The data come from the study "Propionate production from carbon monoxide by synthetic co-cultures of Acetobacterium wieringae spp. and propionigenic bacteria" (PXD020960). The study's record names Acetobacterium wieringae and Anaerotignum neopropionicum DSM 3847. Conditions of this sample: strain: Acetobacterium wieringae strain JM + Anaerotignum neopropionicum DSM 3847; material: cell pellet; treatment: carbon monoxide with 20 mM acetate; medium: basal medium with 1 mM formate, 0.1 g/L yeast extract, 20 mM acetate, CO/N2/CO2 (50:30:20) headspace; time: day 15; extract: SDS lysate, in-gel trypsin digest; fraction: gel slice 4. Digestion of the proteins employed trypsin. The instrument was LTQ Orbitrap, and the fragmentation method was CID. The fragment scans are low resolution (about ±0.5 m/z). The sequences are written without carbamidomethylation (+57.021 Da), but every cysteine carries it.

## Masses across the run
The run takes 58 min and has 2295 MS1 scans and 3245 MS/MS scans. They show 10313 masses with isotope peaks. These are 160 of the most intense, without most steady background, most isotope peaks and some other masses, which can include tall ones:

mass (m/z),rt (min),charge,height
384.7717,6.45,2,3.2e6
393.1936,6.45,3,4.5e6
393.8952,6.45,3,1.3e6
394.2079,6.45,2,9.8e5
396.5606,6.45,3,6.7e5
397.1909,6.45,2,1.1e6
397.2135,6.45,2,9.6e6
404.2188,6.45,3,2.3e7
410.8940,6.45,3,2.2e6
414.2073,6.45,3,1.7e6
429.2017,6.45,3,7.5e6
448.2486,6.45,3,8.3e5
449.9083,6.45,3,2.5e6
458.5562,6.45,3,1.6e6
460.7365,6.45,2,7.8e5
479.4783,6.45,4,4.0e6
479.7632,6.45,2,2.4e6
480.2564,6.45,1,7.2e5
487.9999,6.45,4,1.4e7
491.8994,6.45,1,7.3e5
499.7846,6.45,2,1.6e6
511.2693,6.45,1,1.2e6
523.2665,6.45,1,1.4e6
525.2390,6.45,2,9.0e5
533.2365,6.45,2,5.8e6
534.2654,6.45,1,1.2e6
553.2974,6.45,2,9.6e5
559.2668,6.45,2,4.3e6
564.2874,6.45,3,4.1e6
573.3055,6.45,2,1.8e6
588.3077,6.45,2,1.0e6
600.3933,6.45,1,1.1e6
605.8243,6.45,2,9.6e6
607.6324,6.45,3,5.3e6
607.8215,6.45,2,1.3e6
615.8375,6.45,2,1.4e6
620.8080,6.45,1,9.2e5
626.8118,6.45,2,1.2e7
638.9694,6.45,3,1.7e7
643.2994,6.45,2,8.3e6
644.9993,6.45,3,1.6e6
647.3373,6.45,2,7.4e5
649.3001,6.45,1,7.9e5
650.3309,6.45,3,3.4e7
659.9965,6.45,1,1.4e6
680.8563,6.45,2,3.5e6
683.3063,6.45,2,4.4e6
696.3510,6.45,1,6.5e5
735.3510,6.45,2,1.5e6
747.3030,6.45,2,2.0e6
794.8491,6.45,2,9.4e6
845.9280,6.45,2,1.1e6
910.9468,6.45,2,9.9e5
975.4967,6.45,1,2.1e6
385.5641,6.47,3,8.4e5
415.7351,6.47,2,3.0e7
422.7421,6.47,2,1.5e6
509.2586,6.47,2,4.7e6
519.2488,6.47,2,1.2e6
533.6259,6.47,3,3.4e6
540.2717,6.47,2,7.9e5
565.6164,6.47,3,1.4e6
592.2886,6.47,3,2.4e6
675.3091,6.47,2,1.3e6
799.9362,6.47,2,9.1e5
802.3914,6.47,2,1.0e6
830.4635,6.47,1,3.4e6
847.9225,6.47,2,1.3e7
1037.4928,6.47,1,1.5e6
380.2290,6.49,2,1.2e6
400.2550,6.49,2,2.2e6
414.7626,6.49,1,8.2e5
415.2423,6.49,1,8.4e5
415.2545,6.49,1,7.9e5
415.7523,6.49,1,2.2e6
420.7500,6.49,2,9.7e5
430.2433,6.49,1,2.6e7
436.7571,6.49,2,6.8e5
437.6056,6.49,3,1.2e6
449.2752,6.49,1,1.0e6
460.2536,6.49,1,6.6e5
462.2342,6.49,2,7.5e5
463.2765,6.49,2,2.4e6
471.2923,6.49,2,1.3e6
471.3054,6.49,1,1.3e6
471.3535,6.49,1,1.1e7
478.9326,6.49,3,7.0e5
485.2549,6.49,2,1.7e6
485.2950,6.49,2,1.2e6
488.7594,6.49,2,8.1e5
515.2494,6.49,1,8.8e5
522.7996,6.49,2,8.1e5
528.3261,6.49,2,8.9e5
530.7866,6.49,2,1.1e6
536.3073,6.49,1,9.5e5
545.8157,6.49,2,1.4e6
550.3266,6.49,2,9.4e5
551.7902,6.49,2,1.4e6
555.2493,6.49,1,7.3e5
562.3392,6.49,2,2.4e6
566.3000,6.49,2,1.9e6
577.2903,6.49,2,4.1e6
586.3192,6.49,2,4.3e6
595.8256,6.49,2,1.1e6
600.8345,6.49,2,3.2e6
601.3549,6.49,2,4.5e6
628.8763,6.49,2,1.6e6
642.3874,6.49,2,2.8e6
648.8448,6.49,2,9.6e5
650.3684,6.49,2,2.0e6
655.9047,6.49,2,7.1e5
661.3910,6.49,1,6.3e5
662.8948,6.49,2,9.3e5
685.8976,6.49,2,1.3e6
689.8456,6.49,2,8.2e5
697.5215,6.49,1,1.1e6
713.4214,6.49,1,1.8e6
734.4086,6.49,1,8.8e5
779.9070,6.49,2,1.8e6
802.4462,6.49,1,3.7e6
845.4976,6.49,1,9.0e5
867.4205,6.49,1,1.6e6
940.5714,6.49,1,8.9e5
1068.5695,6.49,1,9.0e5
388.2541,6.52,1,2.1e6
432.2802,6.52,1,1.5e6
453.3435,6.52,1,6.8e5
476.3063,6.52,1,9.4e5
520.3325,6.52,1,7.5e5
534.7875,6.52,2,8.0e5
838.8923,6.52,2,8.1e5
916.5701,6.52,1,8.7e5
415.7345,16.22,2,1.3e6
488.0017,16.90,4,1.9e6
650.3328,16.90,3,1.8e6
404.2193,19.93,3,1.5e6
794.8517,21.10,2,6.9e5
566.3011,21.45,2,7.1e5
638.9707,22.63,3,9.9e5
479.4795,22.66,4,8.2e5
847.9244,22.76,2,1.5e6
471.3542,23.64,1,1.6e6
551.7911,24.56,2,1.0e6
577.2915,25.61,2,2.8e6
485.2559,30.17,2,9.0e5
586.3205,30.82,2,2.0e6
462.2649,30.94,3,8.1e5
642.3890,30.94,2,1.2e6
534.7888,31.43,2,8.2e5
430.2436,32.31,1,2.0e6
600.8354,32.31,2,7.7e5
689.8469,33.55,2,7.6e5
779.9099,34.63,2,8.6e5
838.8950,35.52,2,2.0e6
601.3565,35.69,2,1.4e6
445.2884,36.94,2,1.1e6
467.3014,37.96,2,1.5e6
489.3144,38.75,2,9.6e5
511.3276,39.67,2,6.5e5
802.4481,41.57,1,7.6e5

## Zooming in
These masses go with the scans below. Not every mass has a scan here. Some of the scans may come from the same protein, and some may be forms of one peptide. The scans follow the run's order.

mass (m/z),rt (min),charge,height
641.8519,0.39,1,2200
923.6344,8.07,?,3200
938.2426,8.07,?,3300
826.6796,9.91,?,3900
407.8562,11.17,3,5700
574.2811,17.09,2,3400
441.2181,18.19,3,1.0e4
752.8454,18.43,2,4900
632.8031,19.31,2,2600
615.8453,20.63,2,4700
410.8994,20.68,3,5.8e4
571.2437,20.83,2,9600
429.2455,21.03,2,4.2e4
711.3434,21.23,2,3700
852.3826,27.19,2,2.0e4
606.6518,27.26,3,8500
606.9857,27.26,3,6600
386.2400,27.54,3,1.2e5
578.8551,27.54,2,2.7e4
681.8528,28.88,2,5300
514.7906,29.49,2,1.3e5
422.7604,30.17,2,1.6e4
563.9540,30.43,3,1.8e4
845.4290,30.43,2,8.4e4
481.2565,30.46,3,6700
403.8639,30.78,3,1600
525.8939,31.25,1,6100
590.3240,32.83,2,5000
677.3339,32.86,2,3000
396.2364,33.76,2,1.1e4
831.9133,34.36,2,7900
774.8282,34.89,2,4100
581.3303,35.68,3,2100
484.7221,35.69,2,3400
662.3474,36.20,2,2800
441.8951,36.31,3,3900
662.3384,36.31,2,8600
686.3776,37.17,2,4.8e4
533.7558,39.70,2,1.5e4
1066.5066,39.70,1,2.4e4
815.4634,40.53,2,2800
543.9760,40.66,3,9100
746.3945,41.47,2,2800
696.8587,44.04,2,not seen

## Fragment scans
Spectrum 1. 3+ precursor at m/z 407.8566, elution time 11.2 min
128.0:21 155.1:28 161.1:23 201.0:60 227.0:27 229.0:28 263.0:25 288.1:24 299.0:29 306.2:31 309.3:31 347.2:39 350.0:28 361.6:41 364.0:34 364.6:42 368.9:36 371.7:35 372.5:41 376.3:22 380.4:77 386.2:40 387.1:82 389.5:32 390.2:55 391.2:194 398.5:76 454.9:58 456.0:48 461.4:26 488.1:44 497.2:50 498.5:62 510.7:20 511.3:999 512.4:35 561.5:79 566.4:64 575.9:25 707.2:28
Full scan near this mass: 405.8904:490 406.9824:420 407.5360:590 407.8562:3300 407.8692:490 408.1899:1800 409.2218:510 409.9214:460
Peaks accounted for: none
Top candidate: no peptide assigned

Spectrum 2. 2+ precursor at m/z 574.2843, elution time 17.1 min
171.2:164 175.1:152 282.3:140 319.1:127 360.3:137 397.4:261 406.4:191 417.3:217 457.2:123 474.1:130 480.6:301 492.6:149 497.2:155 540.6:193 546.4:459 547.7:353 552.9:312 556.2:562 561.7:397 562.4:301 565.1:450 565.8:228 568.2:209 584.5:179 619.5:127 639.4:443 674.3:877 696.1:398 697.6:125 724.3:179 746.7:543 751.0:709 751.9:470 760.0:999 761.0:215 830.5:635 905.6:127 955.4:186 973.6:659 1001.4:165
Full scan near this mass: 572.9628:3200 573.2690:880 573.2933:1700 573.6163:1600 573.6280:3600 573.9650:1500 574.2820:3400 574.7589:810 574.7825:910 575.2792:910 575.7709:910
Peaks accounted for: 175.1 y1 +R; 417.3 y3 +EI; 546.4 y4 +E; 674.3 y5 +Q; 830.5 y7 +GV; 480.6 y8 2+ +E; 474.1 b5; 973.6 b9; 171.2 b2-H2O; 955.4 b9-H2O; 565.1 precursor-H2O 2+
Top candidate: STEGVQEEIR 95%
From: Uncharacterized protein (CLNEO_05940, A0A136WIT9, Anaerotignum neopropionicum)

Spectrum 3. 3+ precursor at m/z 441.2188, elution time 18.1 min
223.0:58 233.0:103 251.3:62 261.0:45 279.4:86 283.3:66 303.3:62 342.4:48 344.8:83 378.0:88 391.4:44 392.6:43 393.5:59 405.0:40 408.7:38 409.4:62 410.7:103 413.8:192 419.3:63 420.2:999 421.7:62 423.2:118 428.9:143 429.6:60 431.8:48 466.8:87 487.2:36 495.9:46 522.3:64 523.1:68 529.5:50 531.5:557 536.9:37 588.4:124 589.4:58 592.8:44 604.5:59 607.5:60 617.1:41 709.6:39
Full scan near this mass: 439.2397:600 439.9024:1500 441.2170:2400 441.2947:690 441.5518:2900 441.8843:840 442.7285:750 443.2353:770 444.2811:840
Peaks accounted for: 303.3 y2 +RK; 344.8 y6 2+; 531.5 y9 2+ +EDE; 261.0 b2 +M[+15.9949]L; 279.4 y5-H2O 2+; 233.0 a2; 466.8 y8 2+ or b8 2+
Top candidate: M[+15.9949]LEDEIANSRK 60%; or other 40%
From: LemA family protein (ACWI_27790, A0A1F2PG20, Acetobacterium wieringae), if the peptide is right

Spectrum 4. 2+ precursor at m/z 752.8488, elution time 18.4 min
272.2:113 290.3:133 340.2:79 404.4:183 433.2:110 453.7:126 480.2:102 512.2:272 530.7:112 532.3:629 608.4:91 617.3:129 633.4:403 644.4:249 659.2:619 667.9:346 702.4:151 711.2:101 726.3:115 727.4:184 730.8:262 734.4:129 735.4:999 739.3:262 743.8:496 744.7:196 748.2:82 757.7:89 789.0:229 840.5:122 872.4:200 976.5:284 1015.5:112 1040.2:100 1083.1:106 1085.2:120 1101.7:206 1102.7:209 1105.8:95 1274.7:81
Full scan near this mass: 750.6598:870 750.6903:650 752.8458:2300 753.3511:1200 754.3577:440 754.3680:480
Peaks accounted for: 290.3 y2 +DR; 404.4 y3 +N; 532.3 y4 +Q; 633.4 y5 +T; 748.2 y6 +D; 976.5 y8 +DI; 1105.8 y9 +E; 617.3 y10 2+ +Q; 667.9 y11 2+ +T; 272.2 b3 +GLT; 644.4 b6 +QED; 872.4 b8 +ID; 1101.7 b10 +TQ; 512.2 b5-NH3; 743.8 precursor-H2O 2+
Top candidate: GLTQEDIDTQNDR 99%
From: Uncharacterized protein (CLNEO_05940, A0A136WIT9, Anaerotignum neopropionicum)

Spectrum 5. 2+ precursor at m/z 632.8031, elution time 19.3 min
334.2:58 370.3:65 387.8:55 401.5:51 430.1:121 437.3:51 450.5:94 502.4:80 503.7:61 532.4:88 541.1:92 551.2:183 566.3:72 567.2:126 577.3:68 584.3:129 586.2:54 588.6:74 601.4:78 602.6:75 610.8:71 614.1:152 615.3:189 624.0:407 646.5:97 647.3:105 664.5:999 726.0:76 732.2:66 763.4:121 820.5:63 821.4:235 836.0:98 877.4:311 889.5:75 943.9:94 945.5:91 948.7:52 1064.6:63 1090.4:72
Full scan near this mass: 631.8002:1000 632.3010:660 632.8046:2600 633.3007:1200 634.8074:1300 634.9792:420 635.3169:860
Peaks accounted for: 450.5 y4; 551.2 y5 +T; 664.5 y6 +L; 763.4 y7 +V; 877.4 y8 +N; 948.7 y9 +A; 532.4 y10 2+ +D; 502.4 b5; 601.4 b6 +V; 1090.4 b11; 646.5 y6-H2O; 647.3 y6-NH3; 370.3 b4-H2O; 584.3 b6-NH3; 945.5 b9-NH3; 624.0 precursor-H2O 2+
Top candidate: SNDANVLTM[+15.9949]GAR 99%
From: Ribose-5-phosphate isomerase B (rpiB_2, A0A1F2PCF8, Acetobacterium wieringae)

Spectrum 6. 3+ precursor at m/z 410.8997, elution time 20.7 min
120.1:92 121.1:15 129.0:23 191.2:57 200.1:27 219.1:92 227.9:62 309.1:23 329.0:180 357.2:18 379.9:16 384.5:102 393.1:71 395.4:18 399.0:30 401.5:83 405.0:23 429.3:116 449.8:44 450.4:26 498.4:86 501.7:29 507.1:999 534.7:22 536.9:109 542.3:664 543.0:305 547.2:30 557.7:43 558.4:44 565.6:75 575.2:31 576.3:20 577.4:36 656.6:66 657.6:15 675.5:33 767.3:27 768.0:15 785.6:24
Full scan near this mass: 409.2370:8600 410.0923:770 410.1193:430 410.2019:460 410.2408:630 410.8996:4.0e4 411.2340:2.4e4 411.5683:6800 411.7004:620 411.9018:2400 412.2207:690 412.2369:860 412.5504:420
Peaks accounted for: 429.3 y4; 656.6 y6 +VK; 785.6 y7 +E; 449.8 y8 2+ +I; 507.1 y9 2+ +N; 542.3 y10 2+ +A; 219.1 b2 +FA; 575.2 b5 +NIE; 401.5 b7 2+ +VK; 543.0 b10 2+ +PNA; 200.1 y2-H2O; 384.5 y7-H2O 2+; 191.2 a2; 329.0 y6 2+ or b6-H2O 2+; 498.4 b9-H2O 2+ or y9-NH3 2+; 120.1 F immonium; 657.6 y6 13C
Top candidate: FANIEVKPNAK 99%
From: Uncharacterized protein (CLNEO_05940, A0A136WIT9, Anaerotignum neopropionicum)

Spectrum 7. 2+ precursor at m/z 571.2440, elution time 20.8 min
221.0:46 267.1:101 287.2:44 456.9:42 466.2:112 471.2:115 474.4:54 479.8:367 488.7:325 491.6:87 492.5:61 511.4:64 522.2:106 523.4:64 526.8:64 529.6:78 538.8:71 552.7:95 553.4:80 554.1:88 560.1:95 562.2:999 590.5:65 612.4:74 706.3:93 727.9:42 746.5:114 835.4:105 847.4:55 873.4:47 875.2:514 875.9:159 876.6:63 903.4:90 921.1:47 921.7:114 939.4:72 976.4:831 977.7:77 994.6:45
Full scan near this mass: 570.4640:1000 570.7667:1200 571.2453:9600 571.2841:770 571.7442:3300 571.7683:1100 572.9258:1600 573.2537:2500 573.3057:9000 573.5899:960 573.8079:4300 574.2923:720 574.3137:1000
Peaks accounted for: 267.1 y2 +TF; 612.4 y5 +ESE; 921.7 y8 +ATH; 221.0 b2 +GY; 746.5 b7; 875.2 b8 +E; 976.4 b9 +T; 488.7 b9 2+; 466.2 y4-NH3; 903.4 y8-H2O; 847.4 a8; 562.2 precursor-H2O 2+
Top candidate: GYATHESETF 95%
From: LemA family protein (ACWI_27790, A0A1F2PG20, Acetobacterium wieringae)

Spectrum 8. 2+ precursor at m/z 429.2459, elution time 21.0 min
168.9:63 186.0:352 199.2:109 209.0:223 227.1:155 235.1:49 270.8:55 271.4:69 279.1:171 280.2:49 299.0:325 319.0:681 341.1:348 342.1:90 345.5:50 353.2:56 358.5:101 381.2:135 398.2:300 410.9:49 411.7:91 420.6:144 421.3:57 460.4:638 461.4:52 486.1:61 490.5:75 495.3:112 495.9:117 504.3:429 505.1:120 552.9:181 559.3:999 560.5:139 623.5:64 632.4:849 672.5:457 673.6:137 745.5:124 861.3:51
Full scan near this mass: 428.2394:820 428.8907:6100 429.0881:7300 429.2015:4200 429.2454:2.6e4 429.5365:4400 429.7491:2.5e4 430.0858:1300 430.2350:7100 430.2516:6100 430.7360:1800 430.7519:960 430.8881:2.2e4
Peaks accounted for: 460.4 y4; 559.3 y5 +V; 672.5 y6 +I; 186.0 b2 +AN; 299.0 b3 +I; 398.2 b4 +V; 168.9 b2-NH3; 381.2 b4-NH3; 495.3 b5-H2O; 461.4 y4 13C; 560.5 y5 13C; 673.6 y6 13C
Top candidate: ANIVDVAR 98%
From: Acetolactate synthase small subunit (ilvH, A0A1F2PJ17, Acetobacterium wieringae)

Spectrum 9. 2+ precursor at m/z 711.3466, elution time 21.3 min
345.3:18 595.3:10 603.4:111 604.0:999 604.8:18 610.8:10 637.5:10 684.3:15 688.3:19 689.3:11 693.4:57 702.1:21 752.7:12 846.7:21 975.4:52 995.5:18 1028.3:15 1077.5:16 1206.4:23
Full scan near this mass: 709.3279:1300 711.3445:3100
Peaks accounted for: 604.0 y5; 702.1 precursor-H2O 2+; 604.8 y5 13C
Top candidate: ISSGQSEESIEQK 60%; or other 40%
From: DNA 3'-5' helicase (FXB42_12730, A0A5D0WJG5, Acetobacterium wieringae), if the peptide is right

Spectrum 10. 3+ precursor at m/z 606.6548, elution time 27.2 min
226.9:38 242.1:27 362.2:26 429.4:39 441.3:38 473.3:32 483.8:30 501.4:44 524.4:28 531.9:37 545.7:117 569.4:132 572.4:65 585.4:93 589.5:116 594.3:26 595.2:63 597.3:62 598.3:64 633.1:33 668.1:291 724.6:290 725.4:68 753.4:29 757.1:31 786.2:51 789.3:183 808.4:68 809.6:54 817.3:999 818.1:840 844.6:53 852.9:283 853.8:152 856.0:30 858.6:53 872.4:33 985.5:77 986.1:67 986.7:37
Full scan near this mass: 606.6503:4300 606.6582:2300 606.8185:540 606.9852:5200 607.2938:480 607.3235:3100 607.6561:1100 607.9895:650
Peaks accounted for: 501.4 y10 2+; 594.3 y12 2+ +DA; 668.1 y13 2+ +M[+15.9949]; 724.6 y14 2+ +I; 545.7 y16 3+ +GE; 852.9 y17 2+ +A; 569.4 y17 3+; 242.1 b3 +LAG; 585.4 y12-H2O 2+; 789.3 y15 2+ or a8; 817.3 b8 or y16 2+
Top candidate: LAGEIM[+15.9949]DALNNSGAAVKK 90%
From: Small ribosomal subunit protein uS7 (rpsG, A0A1F2PDK2, Acetobacterium wieringae)

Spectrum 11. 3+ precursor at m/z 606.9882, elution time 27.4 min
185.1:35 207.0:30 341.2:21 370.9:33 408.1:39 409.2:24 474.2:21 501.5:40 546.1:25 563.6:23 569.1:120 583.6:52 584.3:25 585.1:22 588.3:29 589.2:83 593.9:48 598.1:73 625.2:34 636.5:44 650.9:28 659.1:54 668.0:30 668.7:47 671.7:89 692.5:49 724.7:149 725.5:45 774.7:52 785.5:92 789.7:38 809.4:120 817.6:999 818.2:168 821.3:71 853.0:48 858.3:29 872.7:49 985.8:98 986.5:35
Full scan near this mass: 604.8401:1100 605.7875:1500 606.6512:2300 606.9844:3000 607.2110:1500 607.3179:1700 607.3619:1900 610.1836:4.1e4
Peaks accounted for: 501.5 y10 2+; 668.0 y13 2+ +M[+15.9949]DA; 724.7 y14 2+ +I; 817.6 y16 2+ +GE; 853.0 y17 2+ +A; 569.1 y17 3+; 185.1 b2 +LA
Top candidate: LAGEIM[+15.9949]DALNNSGAAVKK selected as M+1 85%; or other 15%
From: Small ribosomal subunit protein uS7 (rpsG, A0A1F2PDK2, Acetobacterium wieringae)

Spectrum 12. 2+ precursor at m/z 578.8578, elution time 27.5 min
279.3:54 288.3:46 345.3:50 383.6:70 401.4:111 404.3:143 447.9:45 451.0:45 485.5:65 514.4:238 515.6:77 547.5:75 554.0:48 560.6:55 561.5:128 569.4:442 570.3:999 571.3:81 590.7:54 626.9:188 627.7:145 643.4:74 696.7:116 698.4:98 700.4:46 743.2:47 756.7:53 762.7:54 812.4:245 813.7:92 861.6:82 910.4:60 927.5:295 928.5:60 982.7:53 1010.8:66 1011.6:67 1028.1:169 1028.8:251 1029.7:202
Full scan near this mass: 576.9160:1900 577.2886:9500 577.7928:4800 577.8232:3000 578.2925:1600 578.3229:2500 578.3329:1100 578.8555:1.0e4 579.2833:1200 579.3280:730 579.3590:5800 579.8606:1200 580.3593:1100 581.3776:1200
Peaks accounted for: 288.3 y2 +IR; 401.4 y3 +I; 514.4 y4 +I; 698.4 y6 +AI; 812.4 y7 +N; 927.5 y8 +D; 1028.8 y9 +T; 345.3 b3 +KTD; 643.4 b6 +NAI; 756.7 b7 +I; 982.7 b9 +II; 1010.8 y9-H2O; 1011.6 y9-NH3; 570.3 precursor-H2O 2+; 928.5 y8 13C; 1029.7 y9 13C
Top candidate: KTDNAIIIIR 99%
From: ACT domain protein (ACWI_22440, A0A1F2PGF4, Acetobacterium wieringae)

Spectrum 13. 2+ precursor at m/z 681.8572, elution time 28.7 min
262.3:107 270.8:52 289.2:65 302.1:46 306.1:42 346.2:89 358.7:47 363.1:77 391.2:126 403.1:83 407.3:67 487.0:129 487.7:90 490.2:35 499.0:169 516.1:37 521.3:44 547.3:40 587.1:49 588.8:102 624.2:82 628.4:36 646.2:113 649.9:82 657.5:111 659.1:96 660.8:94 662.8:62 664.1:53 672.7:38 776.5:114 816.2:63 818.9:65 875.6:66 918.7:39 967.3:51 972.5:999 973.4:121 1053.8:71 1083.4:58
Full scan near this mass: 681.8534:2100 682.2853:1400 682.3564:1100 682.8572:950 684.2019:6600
Peaks accounted for: 262.3 y2 +SR; 547.3 y5 +ATI; 776.5 y7 +TQ; 875.6 y8 +V; 972.5 y9 +P; 487.0 y9 2+; 588.8 y11 2+ +GF; 391.2 b4; 657.5 y6-H2O; 973.4 y9 13C
Top candidate: DAGFPVTQATISR 99%
From: Arginine repressor (argR, A0A1F2PIW1, Acetobacterium wieringae)

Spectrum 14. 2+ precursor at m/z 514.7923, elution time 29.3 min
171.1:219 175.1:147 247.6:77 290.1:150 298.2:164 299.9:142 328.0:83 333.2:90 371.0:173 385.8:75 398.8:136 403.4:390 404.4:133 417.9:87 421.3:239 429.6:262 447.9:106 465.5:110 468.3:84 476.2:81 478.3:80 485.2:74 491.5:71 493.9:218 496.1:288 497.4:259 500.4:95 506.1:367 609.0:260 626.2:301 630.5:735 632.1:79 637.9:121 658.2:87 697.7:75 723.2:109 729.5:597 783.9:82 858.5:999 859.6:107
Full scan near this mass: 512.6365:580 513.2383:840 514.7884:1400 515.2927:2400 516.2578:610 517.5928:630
Peaks accounted for: 175.1 y1 +R; 290.1 y2 +D; 403.4 y3 +L; 630.5 y5 +NL; 729.5 y6 +V; 858.5 y7 +E; 465.5 y8 2+ +A; 171.1 b2 +VA; 299.9 b3 +E; 626.2 b6 +VNL; 496.1 b5-NH3; 485.2 a5; 506.1 precursor-H2O 2+; 404.4 y3 13C; 859.6 y7 13C
Top candidate: VAEVNLLDR 99%
From: ACT domain protein (ACWI_22440, A0A1F2PGF4, Acetobacterium wieringae)

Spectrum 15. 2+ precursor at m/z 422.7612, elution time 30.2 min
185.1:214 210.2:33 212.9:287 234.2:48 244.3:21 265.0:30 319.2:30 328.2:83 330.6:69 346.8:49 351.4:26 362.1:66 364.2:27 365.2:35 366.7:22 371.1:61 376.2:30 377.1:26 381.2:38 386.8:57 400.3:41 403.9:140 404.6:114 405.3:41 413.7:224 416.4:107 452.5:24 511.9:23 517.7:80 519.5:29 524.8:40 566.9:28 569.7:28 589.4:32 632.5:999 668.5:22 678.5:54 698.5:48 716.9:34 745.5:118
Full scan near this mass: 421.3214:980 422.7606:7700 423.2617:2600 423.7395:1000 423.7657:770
Peaks accounted for: 234.2 y2 +SK; 517.7 y5 +GIL; 632.5 y6 +D; 745.5 y7 +L; 212.9 b2 +VL; 328.2 b3 +D; 698.5 b7; 185.1 a2; 413.7 precursor-H2O 2+
Top candidate: VLDGILSK 90%
From: Putative NAD(P)H-dependent FMN-containing oxidoreductase YwqN (ywqN, A0A136WHD0, Anaerotignum neopropionicum)

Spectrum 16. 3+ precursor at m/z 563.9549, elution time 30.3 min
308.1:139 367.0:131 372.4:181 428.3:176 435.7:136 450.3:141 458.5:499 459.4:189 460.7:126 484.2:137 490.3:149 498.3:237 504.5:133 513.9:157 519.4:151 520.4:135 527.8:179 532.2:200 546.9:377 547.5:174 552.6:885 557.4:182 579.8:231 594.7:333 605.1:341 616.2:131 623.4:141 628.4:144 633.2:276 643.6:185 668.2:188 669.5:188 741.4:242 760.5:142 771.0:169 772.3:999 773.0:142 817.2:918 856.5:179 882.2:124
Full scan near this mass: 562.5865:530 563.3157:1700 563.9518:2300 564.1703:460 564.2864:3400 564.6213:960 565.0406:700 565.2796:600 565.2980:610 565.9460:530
Peaks accounted for: 532.2 y6; 760.5 y8 +NN; 484.2 b5; 817.2 b8 +M[+15.9949]DA; 579.8 b11 2+ +LNN; 623.4 b12 2+ +S; 772.3 b16 2+; 628.4 y7-H2O; 513.9 b10-H2O 2+; 428.3 y5-NH3 or y9-H2O 2+
Top candidate: LAGEIM[+15.9949]DALNNSGAAVK 90%
From: Small ribosomal subunit protein uS7 (rpsG, A0A1F2PDK2, Acetobacterium wieringae)

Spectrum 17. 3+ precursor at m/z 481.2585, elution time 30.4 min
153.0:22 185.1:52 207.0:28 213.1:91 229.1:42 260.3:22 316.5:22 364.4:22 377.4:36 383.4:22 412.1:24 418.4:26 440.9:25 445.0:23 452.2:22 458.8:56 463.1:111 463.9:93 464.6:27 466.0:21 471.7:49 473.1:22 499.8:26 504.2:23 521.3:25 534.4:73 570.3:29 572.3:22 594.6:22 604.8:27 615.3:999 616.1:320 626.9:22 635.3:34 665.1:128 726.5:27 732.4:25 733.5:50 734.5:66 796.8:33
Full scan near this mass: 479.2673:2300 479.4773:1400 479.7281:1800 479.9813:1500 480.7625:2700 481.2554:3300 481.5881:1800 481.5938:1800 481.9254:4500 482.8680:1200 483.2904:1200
Peaks accounted for: 377.4 y3 +TEK; 733.5 y6 +EKV; 440.9 y7 2+ +F; 615.3 y10 2+ +YDA; 665.1 y11 2+ +V; 213.1 b2 +IV
Top candidate: IVYDAFEKVTEK 90%
From: Small ribosomal subunit protein uS7 (rpsG, A0A1F2PDK2, Acetobacterium wieringae)

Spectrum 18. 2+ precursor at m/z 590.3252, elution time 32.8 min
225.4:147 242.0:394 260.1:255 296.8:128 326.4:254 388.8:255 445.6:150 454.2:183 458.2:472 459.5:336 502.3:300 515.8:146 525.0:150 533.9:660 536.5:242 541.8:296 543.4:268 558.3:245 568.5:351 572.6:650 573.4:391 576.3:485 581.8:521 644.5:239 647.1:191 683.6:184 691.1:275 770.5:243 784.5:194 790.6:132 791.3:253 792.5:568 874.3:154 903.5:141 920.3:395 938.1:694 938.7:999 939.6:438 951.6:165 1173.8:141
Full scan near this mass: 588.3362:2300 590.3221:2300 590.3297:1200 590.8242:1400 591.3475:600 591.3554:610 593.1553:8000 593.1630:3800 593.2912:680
Peaks accounted for: 260.1 y2 +LK; 458.2 y4 +VV; 644.5 y6 +EG; 791.3 y7 +F; 938.7 y8 +M[+15.9949]; 533.9 y9 2+ +Q; 242.0 b2 +LQ; 388.8 b3 +M[+15.9949]; 920.3 b8; 647.1 b5-H2O; 939.6 y8 13C
Top candidate: LQM[+15.9949]FEGVVLK 99%
From: Large ribosomal subunit protein bL19 (rplS, A0A136WDR0, Anaerotignum neopropionicum)

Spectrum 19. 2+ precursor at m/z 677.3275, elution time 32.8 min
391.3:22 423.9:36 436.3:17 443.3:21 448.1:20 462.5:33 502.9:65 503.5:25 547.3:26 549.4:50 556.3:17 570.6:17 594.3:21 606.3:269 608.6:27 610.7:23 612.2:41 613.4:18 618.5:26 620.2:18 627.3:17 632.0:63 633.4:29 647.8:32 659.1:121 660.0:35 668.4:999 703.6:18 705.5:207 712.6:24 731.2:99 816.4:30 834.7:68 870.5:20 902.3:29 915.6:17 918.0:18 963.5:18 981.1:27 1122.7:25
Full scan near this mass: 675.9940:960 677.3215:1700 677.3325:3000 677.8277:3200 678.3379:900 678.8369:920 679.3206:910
Peaks accounted for: 391.3 y3 +SER; 462.5 y4 +A; 549.4 y5 +S; 606.3 y6 +G; 705.5 y7 +V; 834.7 y8 +E; 816.4 y8-H2O; 503.5 b4-NH3; 731.2 b6-NH3; 668.4 precursor-H2O 2+
Top candidate: QPFFEVGSASER 99%
From: LemA family protein (ACWI_27790, A0A1F2PG20, Acetobacterium wieringae)

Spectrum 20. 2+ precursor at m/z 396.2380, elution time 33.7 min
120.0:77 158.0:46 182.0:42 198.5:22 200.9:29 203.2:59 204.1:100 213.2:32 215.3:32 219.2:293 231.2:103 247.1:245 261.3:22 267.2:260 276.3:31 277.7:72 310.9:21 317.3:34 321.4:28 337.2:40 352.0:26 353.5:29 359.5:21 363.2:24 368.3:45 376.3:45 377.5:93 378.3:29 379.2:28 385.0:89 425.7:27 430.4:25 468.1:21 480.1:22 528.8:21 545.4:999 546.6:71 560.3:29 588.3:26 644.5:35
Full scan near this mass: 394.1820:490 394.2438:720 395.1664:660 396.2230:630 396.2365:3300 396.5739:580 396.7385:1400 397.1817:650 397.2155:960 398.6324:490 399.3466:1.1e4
Peaks accounted for: 204.1 y2 +GK; 317.3 y3 +L; 430.4 y4 +I; 545.4 y5 +D; 644.5 y6 +V; 247.1 b2 +FV; 588.3 b5 +DIL; 219.2 a2; 546.6 y5 13C
Top candidate: FVDILGK 98%
From: Pyruvate synthase subunit PorC (porC_2, A0A136WE18, Anaerotignum neopropionicum)

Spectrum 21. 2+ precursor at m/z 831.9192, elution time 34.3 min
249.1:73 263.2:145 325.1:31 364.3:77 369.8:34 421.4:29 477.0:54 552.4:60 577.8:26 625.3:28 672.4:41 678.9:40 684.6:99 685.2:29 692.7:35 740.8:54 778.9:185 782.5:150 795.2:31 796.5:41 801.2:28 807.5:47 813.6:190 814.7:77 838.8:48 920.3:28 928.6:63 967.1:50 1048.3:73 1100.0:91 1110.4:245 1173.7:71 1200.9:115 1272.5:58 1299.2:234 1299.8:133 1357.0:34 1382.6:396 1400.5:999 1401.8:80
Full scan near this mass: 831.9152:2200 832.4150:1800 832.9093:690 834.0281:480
Peaks accounted for: 263.2 y2 +PF; 364.3 y3 +T; 807.5 y7; 1200.9 b10; 1299.8 b11 +V; 1400.5 b12 +T; 1382.6 b12-H2O
Top candidate: ELENEQLKSEVTPF 99%
From: Large ribosomal subunit protein bL19 (rplS, A0A136WDR0, Anaerotignum neopropionicum)

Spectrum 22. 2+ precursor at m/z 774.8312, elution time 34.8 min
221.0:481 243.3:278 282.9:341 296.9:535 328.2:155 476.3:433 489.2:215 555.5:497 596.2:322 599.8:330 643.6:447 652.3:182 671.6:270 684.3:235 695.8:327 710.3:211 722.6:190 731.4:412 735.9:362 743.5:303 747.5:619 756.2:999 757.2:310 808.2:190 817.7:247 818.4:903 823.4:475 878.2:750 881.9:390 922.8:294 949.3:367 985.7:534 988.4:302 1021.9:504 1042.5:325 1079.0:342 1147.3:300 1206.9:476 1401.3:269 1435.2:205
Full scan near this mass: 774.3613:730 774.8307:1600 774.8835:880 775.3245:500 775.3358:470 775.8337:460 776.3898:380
Peaks accounted for: 731.4 y6; 878.2 y7 +F; 949.3 y8 +A; 243.3 b2 +NQ; 818.4 b7; 988.4 b9-H2O
Top candidate: NQVEEAFSTM[+15.9949]DVY 65%; or other 35%
From: LemA family protein (ACWI_27790, A0A1F2PG20, Acetobacterium wieringae), if the peptide is right

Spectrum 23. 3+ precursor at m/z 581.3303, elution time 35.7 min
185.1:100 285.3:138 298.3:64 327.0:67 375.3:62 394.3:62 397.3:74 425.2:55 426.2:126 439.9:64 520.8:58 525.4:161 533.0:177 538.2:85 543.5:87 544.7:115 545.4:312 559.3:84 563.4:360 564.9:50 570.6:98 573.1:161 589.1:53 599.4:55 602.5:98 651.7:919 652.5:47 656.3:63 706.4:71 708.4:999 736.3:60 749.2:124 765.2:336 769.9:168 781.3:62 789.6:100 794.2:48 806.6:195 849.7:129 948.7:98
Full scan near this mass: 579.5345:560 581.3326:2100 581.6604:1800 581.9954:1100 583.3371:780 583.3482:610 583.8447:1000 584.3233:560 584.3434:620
Peaks accounted for: 545.4 y10 2+; 602.5 y11 2+ +N; 651.7 y12 2+ +V; 708.4 y13 2+ +I; 765.2 y14 2+ +L; 543.5 y15 3+ +V; 789.6 b16-H2O 2+
Top candidate: GGVLIVNSDLAALKEDK 90%
From: Pyruvate synthase subunit PorC (porC_2, A0A136WE18, Anaerotignum neopropionicum)

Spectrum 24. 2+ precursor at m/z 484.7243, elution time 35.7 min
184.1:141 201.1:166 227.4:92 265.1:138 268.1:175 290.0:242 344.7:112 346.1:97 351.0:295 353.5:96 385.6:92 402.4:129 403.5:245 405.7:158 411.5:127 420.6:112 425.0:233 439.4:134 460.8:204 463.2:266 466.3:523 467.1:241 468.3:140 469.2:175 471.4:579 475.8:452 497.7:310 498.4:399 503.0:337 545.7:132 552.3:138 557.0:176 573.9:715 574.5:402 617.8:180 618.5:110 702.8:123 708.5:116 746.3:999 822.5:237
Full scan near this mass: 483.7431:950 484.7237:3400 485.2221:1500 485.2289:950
Peaks accounted for: none
Top candidate: unknown

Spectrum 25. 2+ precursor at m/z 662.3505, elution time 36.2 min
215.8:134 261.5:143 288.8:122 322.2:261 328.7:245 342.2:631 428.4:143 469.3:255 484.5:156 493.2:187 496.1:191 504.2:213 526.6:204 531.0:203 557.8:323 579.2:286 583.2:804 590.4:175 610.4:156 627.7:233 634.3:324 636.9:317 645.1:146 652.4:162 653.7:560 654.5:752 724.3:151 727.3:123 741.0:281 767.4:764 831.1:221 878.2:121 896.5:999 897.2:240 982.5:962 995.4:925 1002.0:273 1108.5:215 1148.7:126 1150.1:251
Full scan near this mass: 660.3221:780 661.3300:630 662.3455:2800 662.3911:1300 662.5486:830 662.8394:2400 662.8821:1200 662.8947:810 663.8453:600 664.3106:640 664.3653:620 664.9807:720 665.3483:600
Peaks accounted for: 322.2 y2 +FR; 469.3 y3 +M[+15.9949]; 583.2 y4 +N; 654.5 y5 +A; 767.4 y6 +I; 896.5 y7 +E; 995.4 y8 +V; 1108.5 y9 +I; 428.4 b4; 652.4 b6-H2O; 724.3 b7-NH3; 653.7 precursor-H2O 2+
Top candidate: SQIVEIANM[+15.9949]FR 90%
From: Acetolactate synthase small subunit (ilvH, A0A1F2PJ17, Acetobacterium wieringae)

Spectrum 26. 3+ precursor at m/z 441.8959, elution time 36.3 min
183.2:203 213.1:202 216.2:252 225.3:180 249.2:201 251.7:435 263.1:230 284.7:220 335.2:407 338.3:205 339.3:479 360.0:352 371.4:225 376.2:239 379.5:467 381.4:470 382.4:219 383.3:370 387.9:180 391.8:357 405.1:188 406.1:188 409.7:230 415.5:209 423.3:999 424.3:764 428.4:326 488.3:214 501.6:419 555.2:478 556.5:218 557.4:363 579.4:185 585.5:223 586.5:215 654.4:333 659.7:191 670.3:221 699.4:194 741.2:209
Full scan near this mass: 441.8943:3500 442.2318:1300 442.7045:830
Peaks accounted for: 654.4 y5; 555.2 y9 2+; 216.2 b2 +SQ; 557.4 b5 +IVE; 670.3 b6 +I; 371.4 b7 2+ +A; 428.4 b4 or b8 2+
Top candidate: SQIVEIANM[+15.9949]FR 90%
From: Acetolactate synthase small subunit (ilvH, A0A1F2PJ17, Acetobacterium wieringae)

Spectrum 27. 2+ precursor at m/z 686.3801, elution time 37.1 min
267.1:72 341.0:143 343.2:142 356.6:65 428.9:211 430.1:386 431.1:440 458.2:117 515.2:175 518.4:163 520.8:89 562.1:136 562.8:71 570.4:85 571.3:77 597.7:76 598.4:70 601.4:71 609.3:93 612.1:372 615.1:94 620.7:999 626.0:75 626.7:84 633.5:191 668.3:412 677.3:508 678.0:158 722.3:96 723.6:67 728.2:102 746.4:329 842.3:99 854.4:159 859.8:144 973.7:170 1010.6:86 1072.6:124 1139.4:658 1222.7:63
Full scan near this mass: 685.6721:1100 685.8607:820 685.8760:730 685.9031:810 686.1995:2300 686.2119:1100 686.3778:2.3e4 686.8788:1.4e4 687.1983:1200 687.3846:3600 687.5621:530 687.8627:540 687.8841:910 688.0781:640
Relative to scan 14, the neutral mass is about 343.18 Da heavier. Shifted by that mass: scan 14's y1 to 518.4 (y4 here), y2 to 633.5 (y5 here), y3 to 746.4 (y6 here), y5 to 973.7 (y8 here), y6 to 1072.6 (y9 here).
Peaks accounted for: 518.4 y4; 633.5 y5 +D; 746.4 y6 +L; 859.8 y7 +L; 430.1 y7 2+; 973.7 y8 +N; 1072.6 y9 +V; 601.4 y10 2+ +E; 854.4 b8; 1010.6 b9 +R; 1139.4 b10 +E; 570.4 b10 2+; 620.7 b11 2+ +T; 609.3 b6-NH3; 722.3 b7-NH3; 1222.7 b11-H2O; 598.4 a6; 677.3 precursor-H2O 2+
Top candidate: VAEVNLLDRETL 99%
From: ACT domain protein (ACWI_22440, A0A1F2PGF4, Acetobacterium wieringae)

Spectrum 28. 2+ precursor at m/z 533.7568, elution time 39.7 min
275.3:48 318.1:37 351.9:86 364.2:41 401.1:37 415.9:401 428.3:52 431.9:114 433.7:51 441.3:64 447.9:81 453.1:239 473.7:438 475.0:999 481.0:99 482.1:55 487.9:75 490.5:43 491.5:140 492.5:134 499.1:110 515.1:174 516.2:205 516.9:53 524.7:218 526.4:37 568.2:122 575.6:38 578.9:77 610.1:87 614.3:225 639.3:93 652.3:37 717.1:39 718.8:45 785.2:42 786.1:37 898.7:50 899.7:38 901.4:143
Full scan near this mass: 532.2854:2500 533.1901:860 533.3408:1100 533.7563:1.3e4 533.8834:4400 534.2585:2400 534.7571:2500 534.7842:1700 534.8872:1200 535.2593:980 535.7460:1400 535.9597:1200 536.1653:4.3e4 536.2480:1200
Peaks accounted for: 453.1 y4; 568.2 y5 +D; 639.3 y6 +A; 428.3 b4; 499.1 b5 +A; 614.3 b6 +D; 901.4 b9 +ATD; 364.2 y3-H2O; 524.7 precursor-H2O 2+
Top candidate: SLNIADATDF 99%
From: ACT domain protein (ACWI_22440, A0A1F2PGF4, Acetobacterium wieringae)

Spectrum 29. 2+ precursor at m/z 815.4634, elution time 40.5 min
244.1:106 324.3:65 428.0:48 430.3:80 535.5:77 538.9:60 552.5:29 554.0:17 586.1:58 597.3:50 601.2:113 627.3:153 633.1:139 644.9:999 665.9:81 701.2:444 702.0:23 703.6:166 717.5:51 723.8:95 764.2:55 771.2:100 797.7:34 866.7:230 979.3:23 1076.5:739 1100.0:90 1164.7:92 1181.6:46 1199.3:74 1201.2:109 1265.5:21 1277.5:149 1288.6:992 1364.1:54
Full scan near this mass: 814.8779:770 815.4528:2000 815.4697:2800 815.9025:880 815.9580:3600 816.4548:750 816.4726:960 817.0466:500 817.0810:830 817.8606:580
Peaks accounted for: 703.6 y7; 866.7 y8 +Y; 979.3 y9 +I; 1076.5 y10 +P; 538.9 y10 2+; 1288.6 y12 +PD; 644.9 y12 2+; 701.2 y13 2+ +L; 554.0 b5; 764.2 b7 +PI; 428.0 y4-H2O; 324.3 b3-H2O; 633.1 b6-H2O; 1265.5 b12-H2O
Top candidate: EVLPDPIYGSIVVTK 90%
From: Small ribosomal subunit protein uS7 (rpsG, A0A1F2PDK2, Acetobacterium wieringae)

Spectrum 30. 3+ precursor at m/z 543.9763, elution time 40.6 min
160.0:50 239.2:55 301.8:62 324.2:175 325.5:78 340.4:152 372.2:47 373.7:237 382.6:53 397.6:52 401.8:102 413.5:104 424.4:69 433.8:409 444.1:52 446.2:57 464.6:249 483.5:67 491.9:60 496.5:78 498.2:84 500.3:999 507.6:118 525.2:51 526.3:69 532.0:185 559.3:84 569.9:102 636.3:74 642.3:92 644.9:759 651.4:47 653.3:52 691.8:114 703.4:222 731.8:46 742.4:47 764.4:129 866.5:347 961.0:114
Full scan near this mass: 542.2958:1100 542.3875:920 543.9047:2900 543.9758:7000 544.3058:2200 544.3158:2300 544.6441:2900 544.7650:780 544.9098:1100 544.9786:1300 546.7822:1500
The same neutral mass as scan 29, at another charge and at about the same time. Shared peaks include that scan's b7, y7, y8 and y12 2+.
Peaks accounted for: 446.2 y4; 559.3 y5 +I; 703.4 y7 +GS; 866.5 y8 +Y; 433.8 y8 2+; 644.9 y12 2+; 651.4 b6; 764.4 b7 +I; 464.6 b8 2+ +Y; 642.3 b12 2+; 691.8 b13 2+ +V; 373.7 b7-H2O 2+; 526.3 a5; 324.2 b3-H2O or y6 2+
Top candidate: EVLPDPIYGSIVVTK 99%
From: Small ribosomal subunit protein uS7 (rpsG, A0A1F2PDK2, Acetobacterium wieringae)

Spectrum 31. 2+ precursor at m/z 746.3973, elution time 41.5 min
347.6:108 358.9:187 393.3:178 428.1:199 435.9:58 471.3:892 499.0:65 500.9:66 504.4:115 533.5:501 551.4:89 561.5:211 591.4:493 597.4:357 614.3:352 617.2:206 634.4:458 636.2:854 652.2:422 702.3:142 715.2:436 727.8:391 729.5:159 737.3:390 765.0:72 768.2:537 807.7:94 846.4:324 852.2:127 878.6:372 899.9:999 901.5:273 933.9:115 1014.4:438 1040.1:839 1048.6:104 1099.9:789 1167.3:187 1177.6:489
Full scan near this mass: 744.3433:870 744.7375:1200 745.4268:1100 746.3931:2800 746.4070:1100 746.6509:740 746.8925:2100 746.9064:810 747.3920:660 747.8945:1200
Compared with scan 28, the neutral mass is about 425.28 Da heavier. Recurring here: that scan's b4, b5, b6 and b9. Moved by the same mass: scan 28's y4 to 878.6 (y8 here).
Peaks accounted for: 591.4 y5; 807.7 y7 +TD; 878.6 y8 +A; 1177.6 y11 +IAD; 428.1 b4; 499.0 b5 +A; 614.3 b6 +D; 901.5 b9 +ATD; 1048.6 b10 +F; 471.3 a5; 737.3 precursor-H2O 2+
Top candidate: SLNIADATDFGIVR 99%
From: ACT domain protein (ACWI_22440, A0A1F2PGF4, Acetobacterium wieringae)

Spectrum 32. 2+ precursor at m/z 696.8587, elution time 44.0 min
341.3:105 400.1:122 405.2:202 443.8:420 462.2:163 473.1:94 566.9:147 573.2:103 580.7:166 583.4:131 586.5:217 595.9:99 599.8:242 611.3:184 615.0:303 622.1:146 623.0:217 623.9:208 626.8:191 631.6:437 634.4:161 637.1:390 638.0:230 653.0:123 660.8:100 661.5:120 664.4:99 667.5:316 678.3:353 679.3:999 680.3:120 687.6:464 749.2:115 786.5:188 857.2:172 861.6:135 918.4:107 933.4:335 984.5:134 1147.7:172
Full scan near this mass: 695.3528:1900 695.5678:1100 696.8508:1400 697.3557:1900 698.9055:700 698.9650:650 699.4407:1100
Peaks accounted for: 678.3 y6; 473.1 b5; 586.5 b6 +L; 786.5 b8 +EA; 933.4 b9 +F; 595.9 b11 2+ +QE; 631.6 b12 2+ +A; 687.6 precursor-H2O 2+
Top candidate: TGKDALEAFQEAL 99%
From: Small ribosomal subunit protein uS7 (rpsG, A0A1F2PDK2, Acetobacterium wieringae)

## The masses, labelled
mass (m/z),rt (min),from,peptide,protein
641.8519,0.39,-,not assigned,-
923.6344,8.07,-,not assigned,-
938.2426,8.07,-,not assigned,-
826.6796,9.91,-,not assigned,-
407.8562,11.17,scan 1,not assigned,-
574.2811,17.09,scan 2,STEGVQEEIR,Uncharacterized protein (A0A136WIT9)
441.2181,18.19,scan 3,M[+15.9949]LEDEIANSRK (uncertain),"LemA family protein (A0A1F2PG20), if the peptide is right"
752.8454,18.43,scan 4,GLTQEDIDTQNDR,Uncharacterized protein (A0A136WIT9)
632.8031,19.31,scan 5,SNDANVLTM[+15.9949]GAR,Ribose-5-phosphate isomerase B (A0A1F2PCF8)
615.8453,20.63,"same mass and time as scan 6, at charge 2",FANIEVKPNAK,Uncharacterized protein (A0A136WIT9)
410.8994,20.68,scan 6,FANIEVKPNAK,Uncharacterized protein (A0A136WIT9)
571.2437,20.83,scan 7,GYATHESETF,LemA family protein (A0A1F2PG20)
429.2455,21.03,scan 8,ANIVDVAR,ilvH
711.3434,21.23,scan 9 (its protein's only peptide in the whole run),ISSGQSEESIEQK (uncertain),"DNA 3'-5' helicase (A0A5D0WJG5), if the peptide is right (rests on one peptide)"
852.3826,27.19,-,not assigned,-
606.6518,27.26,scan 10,LAGEIM[+15.9949]DALNNSGAAVKK,rpsG
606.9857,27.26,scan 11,LAGEIM[+15.9949]DALNNSGAAVKK selected as M+1,rpsG
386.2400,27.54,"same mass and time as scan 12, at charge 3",KTDNAIIIIR,ACT domain protein (A0A1F2PGF4)
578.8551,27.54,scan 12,KTDNAIIIIR,ACT domain protein (A0A1F2PGF4)
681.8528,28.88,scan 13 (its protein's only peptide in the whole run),DAGFPVTQATISR,argR (rests on one peptide)
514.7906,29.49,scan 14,VAEVNLLDR,ACT domain protein (A0A1F2PGF4)
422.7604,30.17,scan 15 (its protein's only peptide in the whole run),VLDGILSK,ywqN (rests on one peptide)
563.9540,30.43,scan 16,LAGEIM[+15.9949]DALNNSGAAVK,rpsG
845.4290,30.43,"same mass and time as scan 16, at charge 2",LAGEIM[+15.9949]DALNNSGAAVK,rpsG
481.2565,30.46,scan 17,IVYDAFEKVTEK,rpsG
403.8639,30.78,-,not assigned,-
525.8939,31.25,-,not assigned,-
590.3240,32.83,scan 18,LQM[+15.9949]FEGVVLK,rplS
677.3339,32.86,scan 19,QPFFEVGSASER,LemA family protein (A0A1F2PG20)
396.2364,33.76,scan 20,FVDILGK,Pyruvate synthase subunit PorC (A0A136WE18)
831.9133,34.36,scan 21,ELENEQLKSEVTPF,rplS
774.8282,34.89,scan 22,NQVEEAFSTM[+15.9949]DVY (uncertain),"LemA family protein (A0A1F2PG20), if the peptide is right"
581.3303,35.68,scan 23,GGVLIVNSDLAALKEDK,Pyruvate synthase subunit PorC (A0A136WE18)
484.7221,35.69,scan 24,not assigned,-
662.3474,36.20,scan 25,SQIVEIANM[+15.9949]FR,ilvH
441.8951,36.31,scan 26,SQIVEIANM[+15.9949]FR,ilvH
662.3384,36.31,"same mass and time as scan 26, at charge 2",SQIVEIANM[+15.9949]FR,ilvH
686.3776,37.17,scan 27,VAEVNLLDRETL,ACT domain protein (A0A1F2PGF4)
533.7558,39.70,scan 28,SLNIADATDF,ACT domain protein (A0A1F2PGF4)
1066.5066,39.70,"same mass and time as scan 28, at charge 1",SLNIADATDF,ACT domain protein (A0A1F2PGF4)
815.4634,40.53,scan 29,EVLPDPIYGSIVVTK,rpsG
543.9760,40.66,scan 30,EVLPDPIYGSIVVTK,rpsG
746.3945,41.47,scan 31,SLNIADATDFGIVR,ACT domain protein (A0A1F2PGF4)
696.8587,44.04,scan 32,TGKDALEAFQEAL,rpsG

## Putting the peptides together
- Scans 2, 4 and 6: 3 peptides of Uncharacterized protein (CLNEO_05940, A0A136WIT9, Anaerotignum neopropionicum). These scans cover residues 8-18, 60-69 and 105-117 of its 151 residues.
- Scans 7 and 19: 2 peptides of LemA family protein (ACWI_27790, A0A1F2PG20, Acetobacterium wieringae). These scans cover residues 59-68 and 166-177 of its 185 residues. Scans 3 and 22 may belong here too.
- Scans 8, 25 and 26: 2 peptides of Acetolactate synthase small subunit (ilvH, A0A1F2PJ17, Acetobacterium wieringae). These scans cover residues 101-119 of its 165 residues.
- Scans 10, 11, 16, 17, 29, 30 and 32: 5 peptides of Small ribosomal subunit protein uS7 (rpsG, A0A1F2PDK2, Acetobacterium wieringae). These scans cover residues 11-25, 42-66 and 120-137 of its 156 residues.
- Scans 12, 14, 27, 28 and 31: 5 peptides of ACT domain protein (ACWI_22440, A0A1F2PGF4, Acetobacterium wieringae). These scans cover residues 32-45, 106-115 and 131-142 of its 145 residues.
- Scans 18 and 21: 2 peptides of Large ribosomal subunit protein bL19 (rplS, A0A136WDR0, Anaerotignum neopropionicum). These scans cover residues 6-19 and 39-48 of its 114 residues.
- Scans 20 and 23: 2 peptides of Pyruvate synthase subunit PorC (porC_2, A0A136WE18, Anaerotignum neopropionicum). These scans cover residues 83-106 of its 184 residues.